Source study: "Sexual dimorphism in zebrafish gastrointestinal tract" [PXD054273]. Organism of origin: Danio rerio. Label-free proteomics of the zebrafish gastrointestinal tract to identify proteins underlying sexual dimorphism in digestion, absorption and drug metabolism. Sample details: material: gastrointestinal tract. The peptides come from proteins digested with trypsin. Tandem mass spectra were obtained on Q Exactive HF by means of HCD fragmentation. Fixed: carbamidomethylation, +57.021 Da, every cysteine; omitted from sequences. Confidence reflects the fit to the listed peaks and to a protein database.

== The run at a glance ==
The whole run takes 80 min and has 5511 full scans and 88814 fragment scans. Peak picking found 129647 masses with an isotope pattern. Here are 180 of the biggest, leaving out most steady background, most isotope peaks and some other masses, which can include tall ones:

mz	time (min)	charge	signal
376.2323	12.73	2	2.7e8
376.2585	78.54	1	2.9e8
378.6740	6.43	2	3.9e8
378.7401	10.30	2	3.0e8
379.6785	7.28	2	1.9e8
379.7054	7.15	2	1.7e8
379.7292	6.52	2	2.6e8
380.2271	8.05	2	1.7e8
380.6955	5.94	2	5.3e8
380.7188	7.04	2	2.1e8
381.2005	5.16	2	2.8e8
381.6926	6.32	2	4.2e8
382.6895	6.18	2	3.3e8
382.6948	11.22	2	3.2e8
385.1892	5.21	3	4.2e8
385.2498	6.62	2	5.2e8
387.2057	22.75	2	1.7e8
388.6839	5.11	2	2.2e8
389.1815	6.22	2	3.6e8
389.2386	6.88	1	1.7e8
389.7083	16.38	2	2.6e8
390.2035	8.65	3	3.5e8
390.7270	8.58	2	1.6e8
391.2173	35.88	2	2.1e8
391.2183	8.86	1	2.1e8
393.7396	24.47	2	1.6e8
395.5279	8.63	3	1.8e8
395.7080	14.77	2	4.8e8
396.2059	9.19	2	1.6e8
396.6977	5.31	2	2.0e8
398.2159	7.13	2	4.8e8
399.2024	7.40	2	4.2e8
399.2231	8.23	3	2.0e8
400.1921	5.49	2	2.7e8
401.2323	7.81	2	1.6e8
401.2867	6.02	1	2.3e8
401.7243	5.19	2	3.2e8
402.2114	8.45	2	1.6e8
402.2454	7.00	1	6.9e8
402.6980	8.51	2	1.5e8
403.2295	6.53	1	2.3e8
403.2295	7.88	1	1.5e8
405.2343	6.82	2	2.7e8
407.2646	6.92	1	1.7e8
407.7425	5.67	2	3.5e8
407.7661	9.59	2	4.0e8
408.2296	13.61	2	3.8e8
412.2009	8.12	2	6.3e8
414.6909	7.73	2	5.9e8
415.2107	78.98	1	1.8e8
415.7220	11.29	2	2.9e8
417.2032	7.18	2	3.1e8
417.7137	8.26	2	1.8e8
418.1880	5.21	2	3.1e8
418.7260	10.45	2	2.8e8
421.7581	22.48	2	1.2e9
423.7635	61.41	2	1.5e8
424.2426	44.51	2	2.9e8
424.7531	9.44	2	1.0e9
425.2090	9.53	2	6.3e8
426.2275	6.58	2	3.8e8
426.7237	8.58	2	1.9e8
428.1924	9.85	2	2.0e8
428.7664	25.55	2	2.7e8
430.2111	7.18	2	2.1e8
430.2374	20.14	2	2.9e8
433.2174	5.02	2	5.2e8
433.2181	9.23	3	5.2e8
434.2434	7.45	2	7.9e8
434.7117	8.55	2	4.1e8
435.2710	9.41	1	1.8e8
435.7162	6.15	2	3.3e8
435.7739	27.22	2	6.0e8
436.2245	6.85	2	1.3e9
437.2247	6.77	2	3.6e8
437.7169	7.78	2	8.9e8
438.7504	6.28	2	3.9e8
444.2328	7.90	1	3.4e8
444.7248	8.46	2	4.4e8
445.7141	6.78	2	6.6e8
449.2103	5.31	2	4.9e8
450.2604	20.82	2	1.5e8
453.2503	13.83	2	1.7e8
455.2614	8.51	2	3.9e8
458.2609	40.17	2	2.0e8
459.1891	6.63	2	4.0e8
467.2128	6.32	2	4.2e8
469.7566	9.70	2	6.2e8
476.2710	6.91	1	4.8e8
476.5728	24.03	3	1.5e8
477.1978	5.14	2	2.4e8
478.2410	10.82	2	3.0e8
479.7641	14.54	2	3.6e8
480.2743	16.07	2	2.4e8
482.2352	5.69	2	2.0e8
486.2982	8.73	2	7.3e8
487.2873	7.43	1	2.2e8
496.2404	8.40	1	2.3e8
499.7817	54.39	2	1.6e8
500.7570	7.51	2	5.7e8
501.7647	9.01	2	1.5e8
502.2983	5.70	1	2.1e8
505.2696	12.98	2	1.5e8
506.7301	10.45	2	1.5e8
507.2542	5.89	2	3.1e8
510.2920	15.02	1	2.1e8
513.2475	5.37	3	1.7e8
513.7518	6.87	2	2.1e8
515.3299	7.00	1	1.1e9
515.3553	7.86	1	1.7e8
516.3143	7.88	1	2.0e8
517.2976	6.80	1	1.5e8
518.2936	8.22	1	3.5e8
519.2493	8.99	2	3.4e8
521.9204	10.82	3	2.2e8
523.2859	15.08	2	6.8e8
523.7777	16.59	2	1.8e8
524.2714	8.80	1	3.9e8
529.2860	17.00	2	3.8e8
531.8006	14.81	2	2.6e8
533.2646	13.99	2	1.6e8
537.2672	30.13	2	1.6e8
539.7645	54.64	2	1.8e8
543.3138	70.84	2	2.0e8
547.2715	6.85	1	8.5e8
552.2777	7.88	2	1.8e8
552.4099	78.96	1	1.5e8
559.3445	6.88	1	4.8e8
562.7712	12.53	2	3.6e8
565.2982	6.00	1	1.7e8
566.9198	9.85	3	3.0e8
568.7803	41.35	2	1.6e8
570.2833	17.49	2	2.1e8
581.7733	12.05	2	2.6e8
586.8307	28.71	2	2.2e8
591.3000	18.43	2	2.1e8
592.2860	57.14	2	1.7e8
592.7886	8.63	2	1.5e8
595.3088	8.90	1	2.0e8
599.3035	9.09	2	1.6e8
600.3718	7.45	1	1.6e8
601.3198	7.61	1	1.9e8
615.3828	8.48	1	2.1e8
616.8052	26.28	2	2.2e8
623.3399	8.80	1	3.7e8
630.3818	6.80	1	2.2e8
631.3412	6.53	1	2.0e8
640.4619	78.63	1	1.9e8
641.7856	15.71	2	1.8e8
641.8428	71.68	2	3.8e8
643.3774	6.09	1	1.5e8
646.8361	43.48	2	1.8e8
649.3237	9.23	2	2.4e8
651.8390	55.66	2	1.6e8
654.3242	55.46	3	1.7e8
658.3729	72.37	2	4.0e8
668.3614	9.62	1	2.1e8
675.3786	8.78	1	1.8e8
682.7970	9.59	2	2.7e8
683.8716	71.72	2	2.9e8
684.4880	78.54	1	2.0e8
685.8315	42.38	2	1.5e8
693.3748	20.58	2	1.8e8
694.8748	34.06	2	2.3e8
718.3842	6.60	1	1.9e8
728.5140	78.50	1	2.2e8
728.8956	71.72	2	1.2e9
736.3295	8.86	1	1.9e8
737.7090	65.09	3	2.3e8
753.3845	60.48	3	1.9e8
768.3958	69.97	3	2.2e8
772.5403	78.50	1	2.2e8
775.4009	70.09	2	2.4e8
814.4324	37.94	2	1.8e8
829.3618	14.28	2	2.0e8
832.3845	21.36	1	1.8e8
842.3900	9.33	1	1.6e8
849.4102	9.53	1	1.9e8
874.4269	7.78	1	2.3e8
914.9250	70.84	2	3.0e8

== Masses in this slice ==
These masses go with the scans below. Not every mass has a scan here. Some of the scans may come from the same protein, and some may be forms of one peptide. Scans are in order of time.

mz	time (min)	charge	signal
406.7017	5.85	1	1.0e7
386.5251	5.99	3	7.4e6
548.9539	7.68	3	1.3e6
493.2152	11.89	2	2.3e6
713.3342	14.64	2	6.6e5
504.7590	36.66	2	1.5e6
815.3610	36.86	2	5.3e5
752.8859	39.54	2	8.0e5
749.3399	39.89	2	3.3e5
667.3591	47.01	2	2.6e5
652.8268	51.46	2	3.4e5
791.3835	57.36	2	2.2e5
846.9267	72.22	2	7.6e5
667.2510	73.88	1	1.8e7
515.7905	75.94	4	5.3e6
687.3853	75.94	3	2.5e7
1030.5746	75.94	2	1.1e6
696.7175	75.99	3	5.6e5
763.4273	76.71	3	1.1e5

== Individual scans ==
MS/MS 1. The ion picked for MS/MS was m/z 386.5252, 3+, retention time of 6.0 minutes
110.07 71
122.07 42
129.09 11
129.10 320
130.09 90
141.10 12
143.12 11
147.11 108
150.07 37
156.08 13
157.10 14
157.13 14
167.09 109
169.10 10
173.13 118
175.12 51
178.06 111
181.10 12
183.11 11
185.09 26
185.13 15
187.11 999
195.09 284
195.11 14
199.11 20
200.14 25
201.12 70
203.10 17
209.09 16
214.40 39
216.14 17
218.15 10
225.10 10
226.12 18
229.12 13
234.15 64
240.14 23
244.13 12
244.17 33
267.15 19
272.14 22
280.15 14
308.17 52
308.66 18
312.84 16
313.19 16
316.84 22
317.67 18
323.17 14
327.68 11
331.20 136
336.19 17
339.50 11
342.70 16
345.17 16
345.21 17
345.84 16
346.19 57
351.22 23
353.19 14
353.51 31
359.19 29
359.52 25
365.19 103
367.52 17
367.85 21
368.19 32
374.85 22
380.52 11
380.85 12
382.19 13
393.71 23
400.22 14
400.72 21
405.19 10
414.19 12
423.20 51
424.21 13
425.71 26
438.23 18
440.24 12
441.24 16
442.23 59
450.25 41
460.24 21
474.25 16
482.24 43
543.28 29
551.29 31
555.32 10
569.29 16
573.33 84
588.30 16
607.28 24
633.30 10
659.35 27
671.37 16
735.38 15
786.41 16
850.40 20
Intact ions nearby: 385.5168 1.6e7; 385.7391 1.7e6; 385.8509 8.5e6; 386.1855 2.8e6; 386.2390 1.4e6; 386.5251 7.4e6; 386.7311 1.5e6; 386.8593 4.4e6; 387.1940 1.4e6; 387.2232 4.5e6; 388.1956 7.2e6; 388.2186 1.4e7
Candidates:
1. GHLDKM(+15.99)EPSK (99%)
Peak annotations: imm. H 110.07, y1-H2O+ 129.10, y1-NH3+ 130.09, y1+ 147.11, y3-H2O++ 157.10, a2+ 167.09, b2+ 195.09, y2-H2O+ 216.14, y2+ 234.15, b5-H2O++ 267.15, b3+ 308.17, y3-H2O+ 313.19, y3+ 331.20, y6-CH4SO++ 336.19, precursor-CH4SO+++ 365.19, y9+++ 367.52, y9+++ isotope 367.85, y6++ 368.19, precursor-H2O+++ 380.52, precursor-NH3+++ 380.85, y7-CH4SO++ 393.71, b4-H2O+ 405.19, b7++ 414.19, b4+ 423.20, y7++ 425.71, y4-H2O+ 442.23, y8-CH4SO++ 450.25, y4+ 460.24, y8++ 482.24, y5-CH4SO+ 543.28, b5+ 551.29, y5+ 607.28, y6-CH4SO+ 671.37, y6+ 735.38, y7+ 850.40

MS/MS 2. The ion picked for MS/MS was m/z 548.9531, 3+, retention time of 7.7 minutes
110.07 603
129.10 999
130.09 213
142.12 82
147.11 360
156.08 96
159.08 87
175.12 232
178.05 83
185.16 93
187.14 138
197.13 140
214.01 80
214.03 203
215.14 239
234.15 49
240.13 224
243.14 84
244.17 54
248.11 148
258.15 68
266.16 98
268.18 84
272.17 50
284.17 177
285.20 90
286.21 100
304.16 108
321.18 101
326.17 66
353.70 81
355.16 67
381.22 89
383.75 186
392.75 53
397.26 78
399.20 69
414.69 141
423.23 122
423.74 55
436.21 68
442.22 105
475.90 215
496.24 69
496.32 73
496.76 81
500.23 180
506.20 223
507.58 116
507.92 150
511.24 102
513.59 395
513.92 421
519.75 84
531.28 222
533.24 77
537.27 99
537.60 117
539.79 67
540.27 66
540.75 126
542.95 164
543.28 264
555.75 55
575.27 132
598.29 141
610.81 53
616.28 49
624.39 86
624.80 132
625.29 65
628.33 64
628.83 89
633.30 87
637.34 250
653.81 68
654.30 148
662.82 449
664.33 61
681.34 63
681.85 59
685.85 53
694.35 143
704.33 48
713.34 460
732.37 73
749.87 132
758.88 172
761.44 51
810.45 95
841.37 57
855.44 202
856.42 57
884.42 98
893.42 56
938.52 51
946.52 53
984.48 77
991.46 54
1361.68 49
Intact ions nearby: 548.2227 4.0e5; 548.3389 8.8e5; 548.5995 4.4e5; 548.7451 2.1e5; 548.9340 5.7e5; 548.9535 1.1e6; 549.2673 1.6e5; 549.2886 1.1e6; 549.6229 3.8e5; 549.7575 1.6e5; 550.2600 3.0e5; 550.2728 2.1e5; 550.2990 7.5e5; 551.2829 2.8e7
Candidates:
1. KENPTEANHQVLHK (99%)
Peak annotations: imm. H 110.07, y1-H2O+ 129.10, y1-NH3+ 130.09, y1+ 147.11, b2-H2O+ 240.13, b2+ 258.15, y2-H2O+ 266.16, y2+ 284.17, b3-NH3+ 355.16, y6++ 381.22, y3+ 397.26, y4+ 496.32, b9++ 511.24, precursor-H2O+++ 542.95, precursor-NH3+++ 543.28, b10++ 575.27, b11-NH3++ 616.28, y5+ 624.39, b11++ 624.80, y11-H2O++ 628.33, y11-NH3++ 628.83, y11++ 637.34, b12++ 681.34, y12-NH3++ 685.85, y12++ 694.35, b13++ 749.87, y13++ 758.88, y6+ 761.44, a8+ 856.42, b8+ 884.42, y8+ 946.52, b12+ 1361.68

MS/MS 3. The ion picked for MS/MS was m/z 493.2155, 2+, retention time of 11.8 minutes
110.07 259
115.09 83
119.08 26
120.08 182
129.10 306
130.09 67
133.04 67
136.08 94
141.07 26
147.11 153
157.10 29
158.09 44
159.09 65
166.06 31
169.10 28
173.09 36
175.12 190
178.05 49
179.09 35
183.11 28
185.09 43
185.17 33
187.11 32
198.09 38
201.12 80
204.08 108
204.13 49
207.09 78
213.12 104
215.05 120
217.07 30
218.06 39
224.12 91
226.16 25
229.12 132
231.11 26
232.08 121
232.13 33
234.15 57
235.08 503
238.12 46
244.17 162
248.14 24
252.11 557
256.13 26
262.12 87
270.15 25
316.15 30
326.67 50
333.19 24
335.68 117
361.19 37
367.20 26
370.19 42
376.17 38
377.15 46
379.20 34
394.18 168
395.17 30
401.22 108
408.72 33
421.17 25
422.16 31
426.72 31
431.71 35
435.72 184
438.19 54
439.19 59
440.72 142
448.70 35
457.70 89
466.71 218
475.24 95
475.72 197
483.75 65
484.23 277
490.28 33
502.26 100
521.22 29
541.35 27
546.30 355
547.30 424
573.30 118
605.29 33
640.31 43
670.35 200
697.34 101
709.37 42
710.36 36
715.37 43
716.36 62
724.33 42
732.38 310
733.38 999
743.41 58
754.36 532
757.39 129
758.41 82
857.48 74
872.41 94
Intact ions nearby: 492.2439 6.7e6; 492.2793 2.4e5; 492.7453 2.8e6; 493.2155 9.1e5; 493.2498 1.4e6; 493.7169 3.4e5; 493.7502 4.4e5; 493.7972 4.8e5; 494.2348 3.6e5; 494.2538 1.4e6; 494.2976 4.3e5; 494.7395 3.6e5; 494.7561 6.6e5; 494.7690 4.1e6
Candidates:
1. ACGGFVCSK (99%)
Peak annotations: imm. F 120.08, y1-H2O+ 129.10, y1-NH3+ 130.09, imm. C(cam) 133.04, y1+ 147.11, a2+ 204.08, b2+ 232.08, y2+ 234.15, y4-H2O++ 238.12, y3-H2O+ 376.17, y3-NH3+ 377.15, y3+ 394.18, y8-H2O++ 448.70, y8++ 457.70, y4-H2O+ 475.24, y5+ 640.31, y6+ 697.34, y7+ 754.36
Likely also present: LDSPATPER/2 at m/z 493.25, with y1+ 175.12, b2+ 229.12, b3+ 316.15, y3+ 401.22, y4+ 502.26, y5+ 573.30, y6+ 670.35, y7+ 757.39, y8+ 872.41

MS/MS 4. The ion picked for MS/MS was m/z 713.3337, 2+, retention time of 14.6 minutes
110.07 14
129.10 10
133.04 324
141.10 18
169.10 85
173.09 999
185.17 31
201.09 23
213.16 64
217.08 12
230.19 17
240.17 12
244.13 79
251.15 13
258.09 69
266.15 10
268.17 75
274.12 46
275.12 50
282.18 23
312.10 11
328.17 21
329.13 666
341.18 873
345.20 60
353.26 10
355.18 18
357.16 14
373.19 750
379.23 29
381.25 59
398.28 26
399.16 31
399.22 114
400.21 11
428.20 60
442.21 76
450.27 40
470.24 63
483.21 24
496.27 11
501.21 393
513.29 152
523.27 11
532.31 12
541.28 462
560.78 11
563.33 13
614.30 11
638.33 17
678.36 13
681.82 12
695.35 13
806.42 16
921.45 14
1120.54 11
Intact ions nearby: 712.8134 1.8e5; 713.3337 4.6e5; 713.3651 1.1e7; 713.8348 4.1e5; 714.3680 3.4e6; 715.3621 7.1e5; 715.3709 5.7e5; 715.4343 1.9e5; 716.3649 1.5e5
Candidates:
1. HLIQADQDQASEA (75%)
Peak annotations: imm. H 110.07, y2-H2O+ 201.09, b2+ 251.15, b10++ 560.78, b5+ 563.33, b6+ 678.36, b7+ 806.42, b8+ 921.45, b10+ 1120.54

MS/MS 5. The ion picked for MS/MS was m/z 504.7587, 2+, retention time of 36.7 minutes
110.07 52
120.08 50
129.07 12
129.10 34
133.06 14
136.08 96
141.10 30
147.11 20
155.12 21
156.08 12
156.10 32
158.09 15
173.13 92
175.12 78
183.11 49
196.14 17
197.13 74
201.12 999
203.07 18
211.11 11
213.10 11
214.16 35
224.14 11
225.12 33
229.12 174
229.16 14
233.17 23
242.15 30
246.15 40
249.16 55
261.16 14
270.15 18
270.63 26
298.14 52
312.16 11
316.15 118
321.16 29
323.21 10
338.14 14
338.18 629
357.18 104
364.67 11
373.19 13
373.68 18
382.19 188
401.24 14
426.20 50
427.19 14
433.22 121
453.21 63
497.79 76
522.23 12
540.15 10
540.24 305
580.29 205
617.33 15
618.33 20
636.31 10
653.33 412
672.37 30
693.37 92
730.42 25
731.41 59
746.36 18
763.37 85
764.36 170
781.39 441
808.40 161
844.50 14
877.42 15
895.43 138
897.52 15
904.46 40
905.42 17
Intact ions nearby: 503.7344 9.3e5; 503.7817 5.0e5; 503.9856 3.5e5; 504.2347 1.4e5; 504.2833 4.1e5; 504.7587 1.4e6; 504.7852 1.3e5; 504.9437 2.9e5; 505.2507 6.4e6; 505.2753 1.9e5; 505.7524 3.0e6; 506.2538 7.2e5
Candidates:
1. LSDLFGNSR (99%)
Peak annotations: imm. F 120.08, y1-NH3+ 158.09, a2+ 173.13, y1+ 175.12, b2-H2O+ 183.11, b2+ 201.12, internal SD 203.07, internal DL 229.12, internal LF-CO 233.17, internal LF 261.16, b3-H2O+ 298.14, b3+ 316.15, y6-H2O++ 338.18, y4+ 433.22, y5+ 580.29, y6+ 693.37, y7+ 808.40, y8-H2O+ 877.42, y8+ 895.43

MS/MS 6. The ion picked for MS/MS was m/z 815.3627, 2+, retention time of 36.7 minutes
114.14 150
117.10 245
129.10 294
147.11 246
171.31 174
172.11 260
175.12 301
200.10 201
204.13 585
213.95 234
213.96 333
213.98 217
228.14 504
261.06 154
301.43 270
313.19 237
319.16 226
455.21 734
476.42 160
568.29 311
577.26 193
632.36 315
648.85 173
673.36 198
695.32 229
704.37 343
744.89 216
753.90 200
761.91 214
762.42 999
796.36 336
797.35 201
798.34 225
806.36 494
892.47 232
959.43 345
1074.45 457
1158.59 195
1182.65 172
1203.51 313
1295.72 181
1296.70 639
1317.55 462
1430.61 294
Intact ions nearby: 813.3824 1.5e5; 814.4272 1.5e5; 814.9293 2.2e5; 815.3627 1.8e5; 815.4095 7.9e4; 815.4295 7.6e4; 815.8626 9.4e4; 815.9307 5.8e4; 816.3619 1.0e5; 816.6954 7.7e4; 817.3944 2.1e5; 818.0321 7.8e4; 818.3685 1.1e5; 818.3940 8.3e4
Candidates:
1. QALNEDYTNSGFDR (99%)
Peak annotations: a2+ 172.11, y1+ 175.12, b2+ 200.10, b3+ 313.19, y6+ 695.32, y7+ 796.36, precursor-H2O++ 806.36, y8+ 959.43, y9+ 1074.45, y10+ 1203.51, y11+ 1317.55, y12+ 1430.61

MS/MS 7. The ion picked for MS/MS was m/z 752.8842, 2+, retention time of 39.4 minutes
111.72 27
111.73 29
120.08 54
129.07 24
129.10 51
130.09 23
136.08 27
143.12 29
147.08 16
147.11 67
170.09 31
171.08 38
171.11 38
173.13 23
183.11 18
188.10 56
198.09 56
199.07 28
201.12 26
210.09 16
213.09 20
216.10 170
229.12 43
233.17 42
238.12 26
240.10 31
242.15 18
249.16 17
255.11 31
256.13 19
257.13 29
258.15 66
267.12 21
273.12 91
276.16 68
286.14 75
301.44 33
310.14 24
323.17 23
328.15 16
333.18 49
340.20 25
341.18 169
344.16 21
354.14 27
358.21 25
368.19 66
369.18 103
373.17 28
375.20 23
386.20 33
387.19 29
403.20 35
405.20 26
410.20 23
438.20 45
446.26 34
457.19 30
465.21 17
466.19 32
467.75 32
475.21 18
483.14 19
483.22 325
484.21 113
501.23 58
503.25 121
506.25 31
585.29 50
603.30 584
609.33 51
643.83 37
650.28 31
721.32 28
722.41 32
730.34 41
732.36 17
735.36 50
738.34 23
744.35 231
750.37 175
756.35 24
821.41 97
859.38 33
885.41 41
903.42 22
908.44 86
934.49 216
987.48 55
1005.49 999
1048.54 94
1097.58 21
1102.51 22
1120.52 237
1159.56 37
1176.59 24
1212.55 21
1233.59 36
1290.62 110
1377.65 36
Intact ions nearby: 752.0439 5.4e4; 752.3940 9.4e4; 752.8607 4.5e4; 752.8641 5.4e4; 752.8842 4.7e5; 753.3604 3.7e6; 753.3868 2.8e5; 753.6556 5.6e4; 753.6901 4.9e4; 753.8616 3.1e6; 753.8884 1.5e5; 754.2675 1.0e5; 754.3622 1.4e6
Candidates:
1. LSQQNPDIYLGEK (90%)
Peak annotations: y1-H2O+ 129.10, y1-NH3+ 130.09, imm. Y 136.08, y1+ 147.11, a2+ 173.13, b2-H2O+ 183.11, b2+ 201.12, y2-H2O+ 258.15, y2+ 276.16, y3+ 333.18, y4+ 446.26, y8++ 467.75, y5+ 609.33, y11-H2O++ 643.83, y6+ 722.41, y8+ 934.49, y9+ 1048.54, y10-NH3+ 1159.56, y10+ 1176.59
Likely also present: QSGLDPSAFPTEEK/2 at m/z 753.36, with b2+ 216.10, b3+ 273.12, b4+ 386.20, y3+ 405.20, b5+ 501.23, y4+ 506.25, y5+ 603.30, y6+ 750.37, b8+ 756.35, y7+ 821.41, b9+ 903.42, y8+ 908.44, y9+ 1005.49, y10+ 1120.52, y12+ 1290.62

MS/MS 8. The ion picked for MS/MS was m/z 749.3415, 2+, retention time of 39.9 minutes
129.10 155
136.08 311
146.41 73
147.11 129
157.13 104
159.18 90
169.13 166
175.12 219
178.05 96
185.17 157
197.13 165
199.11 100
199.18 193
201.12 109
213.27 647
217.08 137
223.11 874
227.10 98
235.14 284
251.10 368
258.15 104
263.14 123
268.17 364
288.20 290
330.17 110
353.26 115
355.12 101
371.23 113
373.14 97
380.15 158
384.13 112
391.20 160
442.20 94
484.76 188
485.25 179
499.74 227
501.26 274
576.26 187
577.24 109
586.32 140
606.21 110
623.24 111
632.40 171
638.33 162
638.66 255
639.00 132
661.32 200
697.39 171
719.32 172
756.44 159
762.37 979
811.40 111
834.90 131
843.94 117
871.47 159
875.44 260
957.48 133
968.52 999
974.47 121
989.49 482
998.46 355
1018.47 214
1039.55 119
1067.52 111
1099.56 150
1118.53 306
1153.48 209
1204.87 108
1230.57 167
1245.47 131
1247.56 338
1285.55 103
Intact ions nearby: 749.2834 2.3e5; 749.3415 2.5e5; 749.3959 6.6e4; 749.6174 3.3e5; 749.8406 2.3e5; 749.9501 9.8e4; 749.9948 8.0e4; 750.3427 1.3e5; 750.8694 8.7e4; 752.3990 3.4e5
Candidates:
1. SYEENITEEDLR (99%)
Peak annotations: imm. Y 136.08, y1+ 175.12, a2+ 223.11, b2+ 251.10, y2+ 288.20, internal EEN-H2O 355.12, internal EEN 373.14, b3+ 380.15, b5-NH3+ 606.21, b5+ 623.24, y5+ 661.32, y6+ 762.37, y7+ 875.44, y8+ 989.49, y9+ 1118.53, y10-NH3+ 1230.57, y10+ 1247.56

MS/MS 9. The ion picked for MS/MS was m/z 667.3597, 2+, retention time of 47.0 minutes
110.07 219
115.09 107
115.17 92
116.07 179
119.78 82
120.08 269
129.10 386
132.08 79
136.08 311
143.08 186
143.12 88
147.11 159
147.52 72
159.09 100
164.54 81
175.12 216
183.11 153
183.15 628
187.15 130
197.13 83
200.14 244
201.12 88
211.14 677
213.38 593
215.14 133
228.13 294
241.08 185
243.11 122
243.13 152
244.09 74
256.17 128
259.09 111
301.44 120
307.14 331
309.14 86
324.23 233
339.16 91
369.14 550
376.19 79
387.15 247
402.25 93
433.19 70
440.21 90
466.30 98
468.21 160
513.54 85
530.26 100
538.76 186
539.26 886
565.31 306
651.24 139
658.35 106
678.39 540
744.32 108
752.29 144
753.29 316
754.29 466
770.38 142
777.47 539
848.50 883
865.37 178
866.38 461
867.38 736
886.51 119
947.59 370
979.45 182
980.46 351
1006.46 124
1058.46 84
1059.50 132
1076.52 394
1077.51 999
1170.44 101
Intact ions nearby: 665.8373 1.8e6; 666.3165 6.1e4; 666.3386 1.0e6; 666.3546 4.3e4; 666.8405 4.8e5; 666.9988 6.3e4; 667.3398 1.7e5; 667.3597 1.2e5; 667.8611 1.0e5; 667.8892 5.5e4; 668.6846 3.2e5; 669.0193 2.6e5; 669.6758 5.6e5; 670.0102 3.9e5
Candidates:
1. EEQVAVIYAGVR (99%)
Peak annotations: imm. Y 136.08, y1+ 175.12, internal AGV 228.13, b2-H2O+ 241.08, b2+ 259.09, b3-H2O+ 369.14, b3+ 387.15, y4+ 402.25, b4-H2O+ 468.21, y5+ 565.31, precursor-H2O++ 658.35, y6+ 678.39, y8+ 848.50

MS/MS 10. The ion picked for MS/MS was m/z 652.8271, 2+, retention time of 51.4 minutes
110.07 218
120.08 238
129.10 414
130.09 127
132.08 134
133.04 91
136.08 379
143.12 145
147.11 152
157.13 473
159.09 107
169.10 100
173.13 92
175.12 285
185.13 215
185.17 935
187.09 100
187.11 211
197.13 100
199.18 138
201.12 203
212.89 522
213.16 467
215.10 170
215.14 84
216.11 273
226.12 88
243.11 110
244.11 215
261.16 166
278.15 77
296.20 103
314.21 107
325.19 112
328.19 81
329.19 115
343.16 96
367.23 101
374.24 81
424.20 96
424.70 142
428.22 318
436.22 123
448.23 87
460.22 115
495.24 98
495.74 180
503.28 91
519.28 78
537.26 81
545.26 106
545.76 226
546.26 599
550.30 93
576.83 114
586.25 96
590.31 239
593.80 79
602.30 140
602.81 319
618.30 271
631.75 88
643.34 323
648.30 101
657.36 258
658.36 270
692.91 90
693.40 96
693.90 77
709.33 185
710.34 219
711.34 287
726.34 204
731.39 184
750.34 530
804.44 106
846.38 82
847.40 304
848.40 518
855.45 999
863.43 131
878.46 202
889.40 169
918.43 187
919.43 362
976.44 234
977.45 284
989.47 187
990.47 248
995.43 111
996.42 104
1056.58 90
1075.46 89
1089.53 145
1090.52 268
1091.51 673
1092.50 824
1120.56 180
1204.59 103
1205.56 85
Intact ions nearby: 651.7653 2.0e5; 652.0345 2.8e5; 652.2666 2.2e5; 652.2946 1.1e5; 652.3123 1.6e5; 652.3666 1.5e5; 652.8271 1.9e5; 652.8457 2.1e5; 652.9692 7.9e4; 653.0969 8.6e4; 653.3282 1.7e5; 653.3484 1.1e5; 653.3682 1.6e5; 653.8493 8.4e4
Candidates:
1. VIDNLCAALCR (99%)
Peak annotations: imm. C(cam) 133.04, y1+ 175.12, a2+ 185.17, b2+ 213.16, b3+ 328.19, y3+ 448.23, y4+ 519.28, y5+ 590.31, y6+ 750.34, y7+ 863.43, y8+ 977.45, y9-NH3+ 1075.46, y9+ 1092.50, y10+ 1205.56

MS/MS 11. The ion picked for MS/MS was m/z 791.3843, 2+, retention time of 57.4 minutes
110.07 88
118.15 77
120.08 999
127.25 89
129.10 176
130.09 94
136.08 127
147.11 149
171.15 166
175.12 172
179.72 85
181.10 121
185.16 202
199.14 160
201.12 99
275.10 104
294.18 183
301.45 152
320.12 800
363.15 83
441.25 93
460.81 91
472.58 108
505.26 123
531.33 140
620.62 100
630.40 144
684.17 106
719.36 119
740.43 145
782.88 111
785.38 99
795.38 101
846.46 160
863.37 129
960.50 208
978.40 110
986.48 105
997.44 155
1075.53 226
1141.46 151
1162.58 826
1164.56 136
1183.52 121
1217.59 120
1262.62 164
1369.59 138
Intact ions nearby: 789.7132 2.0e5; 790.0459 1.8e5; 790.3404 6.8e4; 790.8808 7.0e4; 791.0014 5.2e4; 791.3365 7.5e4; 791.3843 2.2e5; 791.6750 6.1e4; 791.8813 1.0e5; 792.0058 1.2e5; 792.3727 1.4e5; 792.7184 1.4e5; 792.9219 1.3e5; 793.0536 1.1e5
Candidates:
1. DGFVSDNTDVSGLVR at M+1 (99%)
Peak annotations: imm. F 120.08, y1+ 175.12, b3+ 320.12, y5+ 531.33, y6+ 630.40, y8+ 846.46, y9+ 960.50, y10+ 1075.53, y11+ 1162.58

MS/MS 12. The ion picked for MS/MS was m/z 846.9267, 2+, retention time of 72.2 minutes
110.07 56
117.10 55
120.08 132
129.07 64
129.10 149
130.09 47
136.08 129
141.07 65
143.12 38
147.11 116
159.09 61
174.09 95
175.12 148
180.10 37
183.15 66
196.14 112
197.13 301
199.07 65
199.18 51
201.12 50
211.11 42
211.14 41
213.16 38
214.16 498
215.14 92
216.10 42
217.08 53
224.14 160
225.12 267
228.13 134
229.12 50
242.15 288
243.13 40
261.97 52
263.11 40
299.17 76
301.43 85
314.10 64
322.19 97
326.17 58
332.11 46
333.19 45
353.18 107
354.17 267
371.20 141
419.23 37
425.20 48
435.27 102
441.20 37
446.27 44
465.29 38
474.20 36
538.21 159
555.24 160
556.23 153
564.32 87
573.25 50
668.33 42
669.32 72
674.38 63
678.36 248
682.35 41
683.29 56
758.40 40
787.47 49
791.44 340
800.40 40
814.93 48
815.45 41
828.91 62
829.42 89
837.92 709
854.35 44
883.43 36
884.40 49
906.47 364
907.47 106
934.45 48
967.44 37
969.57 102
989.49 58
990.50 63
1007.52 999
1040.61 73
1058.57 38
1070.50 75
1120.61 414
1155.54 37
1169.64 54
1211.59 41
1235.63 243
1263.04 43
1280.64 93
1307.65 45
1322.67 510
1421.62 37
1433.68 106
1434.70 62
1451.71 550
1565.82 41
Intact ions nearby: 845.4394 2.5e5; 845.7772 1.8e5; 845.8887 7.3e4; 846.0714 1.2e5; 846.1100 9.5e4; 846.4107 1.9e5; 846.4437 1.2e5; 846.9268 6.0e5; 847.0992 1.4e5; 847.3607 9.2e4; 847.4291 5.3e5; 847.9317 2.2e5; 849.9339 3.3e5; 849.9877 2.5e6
Candidates:
1. QLESDITDINEIFR (99%)
Peak annotations: imm. F 120.08, y1+ 175.12, internal IT-H2O 197.13, internal ES-H2O 199.07, internal DI-CO 201.12, a2+ 214.16, internal IT 215.14, internal ES 217.08, b2-H2O+ 224.14, b2-NH3+ 225.12, internal IN 228.13, internal DI 229.12, b2+ 242.15, internal LE 243.13, internal ESD-H2O 314.10, y2+ 322.19, internal ESD 332.11, b3-H2O+ 353.18, b3-NH3+ 354.17, b3+ 371.20, y3+ 435.27, b4-NH3+ 441.20, b5-H2O+ 555.24, b5-NH3+ 556.23, y4+ 564.32, b5+ 573.25, b6-H2O+ 668.33, b6-NH3+ 669.32, y5+ 678.36, y6+ 791.44, precursor-H2O++ 837.92, b8-H2O+ 884.40, y7+ 906.47, y8-NH3+ 990.50, y8+ 1007.52, y9+ 1120.61, y10+ 1235.63, y11+ 1322.67, y12+ 1451.71

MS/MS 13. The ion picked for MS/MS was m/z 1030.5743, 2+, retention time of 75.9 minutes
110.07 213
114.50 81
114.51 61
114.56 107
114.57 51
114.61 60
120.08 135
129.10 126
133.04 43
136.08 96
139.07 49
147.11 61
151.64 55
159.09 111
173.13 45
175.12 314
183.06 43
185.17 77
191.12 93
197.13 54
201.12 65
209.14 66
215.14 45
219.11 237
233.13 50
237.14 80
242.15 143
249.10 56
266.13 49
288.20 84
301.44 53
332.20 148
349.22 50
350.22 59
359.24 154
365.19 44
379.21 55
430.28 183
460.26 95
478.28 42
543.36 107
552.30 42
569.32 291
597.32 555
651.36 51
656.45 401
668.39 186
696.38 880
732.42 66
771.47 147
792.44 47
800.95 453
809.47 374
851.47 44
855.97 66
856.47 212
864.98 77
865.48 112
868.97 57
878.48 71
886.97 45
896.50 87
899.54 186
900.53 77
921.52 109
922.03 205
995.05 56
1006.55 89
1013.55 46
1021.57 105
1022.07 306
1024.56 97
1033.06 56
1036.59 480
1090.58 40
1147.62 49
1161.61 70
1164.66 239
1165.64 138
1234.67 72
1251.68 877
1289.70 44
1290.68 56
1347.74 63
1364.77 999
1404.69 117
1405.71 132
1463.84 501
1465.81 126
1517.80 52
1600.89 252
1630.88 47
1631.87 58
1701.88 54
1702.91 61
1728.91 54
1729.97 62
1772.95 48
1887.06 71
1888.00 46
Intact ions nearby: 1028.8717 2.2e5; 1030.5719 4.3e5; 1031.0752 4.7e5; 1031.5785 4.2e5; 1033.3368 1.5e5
Candidates:
1. AFLQHVISQHQDLLAAIR (99%)
Peak annotations: imm. H 110.07, imm. F 120.08, internal IS-CO 173.13, y1+ 175.12, a2+ 191.12, internal IS 201.12, internal HV-CO 209.14, b2+ 219.11, internal HV 237.14, internal LQ 242.15, internal QH 266.13, y2+ 288.20, b3+ 332.20, internal HVI 350.22, y3+ 359.24, internal QHV 365.19, internal LQH 379.21, y4+ 430.28, b4+ 460.26, y5+ 543.36, a5+ 569.32, b5+ 597.32, y6+ 656.45, a6+ 668.39, b6+ 696.38, y13++ 732.42, y7+ 771.47, b7-NH3+ 792.44, y14++ 800.95, b7+ 809.47, b15++ 851.47, y15-H2O++ 855.97, y15-NH3++ 856.47, y15++ 864.98, y15++ isotope 865.48, b8-H2O+ 878.48, b16++ 886.97, b8+ 896.50, y8+ 899.54, y16++ 921.52, y16++ isotope 922.03, y17++ 995.05, b9-H2O+ 1006.55, precursor-H2O++ 1021.57, precursor-NH3++ 1022.07, b9+ 1024.56, y9+ 1036.59, y10-NH3+ 1147.62, b10+ 1161.61, y10+ 1164.66, y11-NH3+ 1234.67, y11+ 1251.68, y12-NH3+ 1347.74, y12+ 1364.77, b12+ 1404.69, b12+ isotope 1405.71, y13+ 1463.84, b13+ 1517.80, y14+ 1600.89, b14+ 1630.88, b14+ isotope 1631.87, b16+ 1772.95

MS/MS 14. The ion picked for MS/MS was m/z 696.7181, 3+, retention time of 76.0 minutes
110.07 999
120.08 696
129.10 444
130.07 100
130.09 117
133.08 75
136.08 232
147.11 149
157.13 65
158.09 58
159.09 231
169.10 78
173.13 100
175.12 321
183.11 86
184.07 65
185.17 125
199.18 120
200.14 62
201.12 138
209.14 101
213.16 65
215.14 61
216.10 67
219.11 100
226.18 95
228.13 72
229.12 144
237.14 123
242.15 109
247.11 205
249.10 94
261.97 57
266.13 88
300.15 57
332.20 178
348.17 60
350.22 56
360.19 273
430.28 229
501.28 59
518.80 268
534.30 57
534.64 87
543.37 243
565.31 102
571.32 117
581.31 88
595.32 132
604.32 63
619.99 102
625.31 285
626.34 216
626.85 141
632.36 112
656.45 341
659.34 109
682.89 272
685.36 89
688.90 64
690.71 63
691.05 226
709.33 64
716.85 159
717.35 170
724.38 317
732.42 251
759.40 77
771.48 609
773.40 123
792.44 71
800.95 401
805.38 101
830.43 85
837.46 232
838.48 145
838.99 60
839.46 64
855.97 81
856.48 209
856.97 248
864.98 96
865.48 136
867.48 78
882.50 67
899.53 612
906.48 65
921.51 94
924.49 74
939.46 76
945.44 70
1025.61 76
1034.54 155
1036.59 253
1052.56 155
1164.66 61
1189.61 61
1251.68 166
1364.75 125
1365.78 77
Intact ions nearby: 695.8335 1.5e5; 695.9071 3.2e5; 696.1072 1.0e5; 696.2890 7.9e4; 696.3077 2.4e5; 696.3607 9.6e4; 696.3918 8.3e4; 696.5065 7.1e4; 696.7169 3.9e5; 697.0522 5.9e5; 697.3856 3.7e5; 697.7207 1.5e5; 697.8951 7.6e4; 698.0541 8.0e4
Relative to scan 13, the neutral mass is about 28.00 Da heavier. Shared peaks include that scan's y9+, y10+, y11+, y12+, y13++, y14++, y15++ and y16++. Moved by the same mass: that scan's b2+ to 247.11, b3+ to 360.19, b5+ to 625.31, b6+ to 724.38, b7+ to 837.46.
Candidates:
1. (+27.99)-AFLQHVISQHQDLLAAIR (80%)
Peak annotations: imm. H 110.07, imm. F 120.08, y1-NH3+ 158.09, internal IS-CO 173.13, y1+ 175.12, internal IS-H2O 183.11, internal VI-CO 185.17, internal IS 201.12, internal HV-CO 209.14, internal VI 213.16, internal SQ 216.10, a2+ 219.11, internal DL 229.12, internal HV 237.14, internal LQ 242.15, b2+ 247.11, internal QH 266.13, a3+ 332.20, internal HVI 350.22, b3+ 360.19, y4+ 430.28, y9++ 518.80, y5+ 543.37, b10++ 595.32, b5+ 625.31, y11++ 626.34, y6+ 656.45, b11++ 659.34, y12++ 682.89, precursor-H2O+++ 690.71, precursor-NH3+++ 691.05, b12++ 716.85, b12++ isotope 717.35, b6+ 724.38, y13++ 732.42, y7+ 771.48, b13++ 773.40, y14-NH3++ 792.44, y14++ 800.95, b7+ 837.46, y15-H2O++ 855.97, y15-NH3++ 856.48, y15++ 864.98, y15++ isotope 865.48, y8-NH3+ 882.50, y8+ 899.53, b8-H2O+ 906.48, y16++ 921.51, b8+ 924.49, b9-H2O+ 1034.54, y9+ 1036.59, b9+ 1052.56, y10+ 1164.66, b10+ 1189.61, y11+ 1251.68, y12+ 1364.75

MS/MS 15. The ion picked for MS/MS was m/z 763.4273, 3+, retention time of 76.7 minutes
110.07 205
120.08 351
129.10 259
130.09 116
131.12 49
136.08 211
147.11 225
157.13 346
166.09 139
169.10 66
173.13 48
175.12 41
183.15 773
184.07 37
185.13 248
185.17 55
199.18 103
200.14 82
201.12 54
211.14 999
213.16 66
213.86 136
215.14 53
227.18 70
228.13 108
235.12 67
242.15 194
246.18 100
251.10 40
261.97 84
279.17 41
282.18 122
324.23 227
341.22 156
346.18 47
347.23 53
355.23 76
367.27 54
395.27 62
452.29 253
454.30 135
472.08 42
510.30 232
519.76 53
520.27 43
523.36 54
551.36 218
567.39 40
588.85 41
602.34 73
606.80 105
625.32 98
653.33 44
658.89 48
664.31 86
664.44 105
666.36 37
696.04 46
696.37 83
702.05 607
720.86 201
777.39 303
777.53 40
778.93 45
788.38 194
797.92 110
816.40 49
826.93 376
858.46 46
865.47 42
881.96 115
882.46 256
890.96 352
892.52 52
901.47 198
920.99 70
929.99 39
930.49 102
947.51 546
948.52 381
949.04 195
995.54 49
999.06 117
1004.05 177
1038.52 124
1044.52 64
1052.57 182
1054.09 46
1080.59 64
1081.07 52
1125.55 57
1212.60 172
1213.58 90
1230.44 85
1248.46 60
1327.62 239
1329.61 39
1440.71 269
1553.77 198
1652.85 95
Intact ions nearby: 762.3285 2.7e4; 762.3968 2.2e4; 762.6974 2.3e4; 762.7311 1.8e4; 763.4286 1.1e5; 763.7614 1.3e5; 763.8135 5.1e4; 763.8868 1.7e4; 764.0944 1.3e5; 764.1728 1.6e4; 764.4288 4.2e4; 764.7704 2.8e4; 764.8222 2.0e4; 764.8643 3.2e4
Candidates:
1. LAPLIQVILDSSHLYDYTVK (90%)
Peak annotations: imm. H 110.07, y1-H2O+ 129.10, y1-NH3+ 130.09, imm. Y 136.08, y1+ 147.11, a2+ 157.13, internal AP 169.10, internal TV-CO 173.13, internal PL-CO 183.15, b2+ 185.13, internal VI-CO 185.17, internal LI-CO 199.18, internal QV-CO 200.14, internal TV 201.12, internal PL 211.14, internal VI 213.16, internal LI 227.18, internal QV 228.13, internal IQ 242.15, y2+ 246.18, b3+ 282.18, internal PLI 324.23, internal IQV 341.22, y3+ 347.23, internal LIQ 355.23, a4+ 367.27, b4+ 395.27, internal PLIQ 452.29, internal LIQV 454.30, y4+ 510.30, y8++ 519.76, internal PLIQV 551.36, y10++ 606.80, y5+ 625.32, y11++ 664.31, internal PLIQVI 664.44, y18+++ 702.05, y12++ 720.86, y13++ 777.39, y6+ 788.38, y14++ 826.93, y15-H2O++ 881.96, y15-NH3++ 882.46, y15++ 890.96, y7+ 901.47, y16++ 947.51, y17-NH3++ 995.54, y17++ 1004.05, y8+ 1038.52, y18++ 1052.57, y9+ 1125.55, y10+ 1212.60, y11+ 1327.62, y12+ 1440.71, y13+ 1553.77, y14+ 1652.85

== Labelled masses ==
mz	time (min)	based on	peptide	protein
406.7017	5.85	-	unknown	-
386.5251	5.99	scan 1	GHLDKM(+15.99)EPSK	atp5fa1
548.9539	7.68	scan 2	KENPTEANHQVLHK	ipo4
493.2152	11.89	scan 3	ACGGFVCSK	tspan13a
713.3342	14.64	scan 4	HLIQADQDQASEA (uncertain)	ipo4, if the peptide is right
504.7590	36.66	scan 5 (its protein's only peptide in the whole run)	LSDLFGNSR	slc35e3 (rests on one peptide)
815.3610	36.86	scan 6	QALNEDYTNSGFDR	si:dkey-243k1.3
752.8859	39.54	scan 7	LSQQNPDIYLGEK	si:dkey-243k1.3
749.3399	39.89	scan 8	SYEENITEEDLR	stx7l
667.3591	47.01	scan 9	EEQVAVIYAGVR	atp5fa1
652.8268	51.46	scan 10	VIDNLCAALCR	ipo4
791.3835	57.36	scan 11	DGFVSDNTDVSGLVR at M+1	hip1
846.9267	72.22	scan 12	QLESDITDINEIFR	stx7l
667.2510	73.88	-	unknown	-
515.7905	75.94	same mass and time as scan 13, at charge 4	AFLQHVISQHQDLLAAIR	atp5fa1
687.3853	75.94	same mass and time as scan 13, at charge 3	AFLQHVISQHQDLLAAIR	atp5fa1
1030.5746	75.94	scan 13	AFLQHVISQHQDLLAAIR	atp5fa1
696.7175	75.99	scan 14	(+27.99)-AFLQHVISQHQDLLAAIR (uncertain)	atp5fa1, if the peptide is right
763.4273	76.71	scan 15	LAPLIQVILDSSHLYDYTVK	hip1

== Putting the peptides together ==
- Scans 1, 9 and 13: 3 peptides of ATP synthase subunit alpha (atp5fa1, Q08BA1). These scans cover residues 481-502 and 509-526 of its 551 residues. Scan 14 may belong here too.
- Scans 2 and 10: 2 peptides of Importin-4 isoform X1 (ipo4, A0AC58IRC5). These scans cover residues 747-760 and 977-987 of its 1101 residues. Scan 4 may belong here too.
- Scans 6 and 7: 2 peptides of Endonuclease domain-containing 1 protein-like (si:dkey-243k1.3, A0A0R4IVU6). These scans cover residues 115-141 of its 283 residues.
- Scans 8 and 12: 2 peptides of Syntaxin-7 (stx7l, A0AC58I6H3). These scans cover residues 151-162 and 173-186 of its 258 residues.
- Scans 11 and 15: 2 peptides of Huntingtin-interacting protein 1 (hip1, F1R6L2). These scans cover residues 222-241 and 698-712 of its 1048 residues.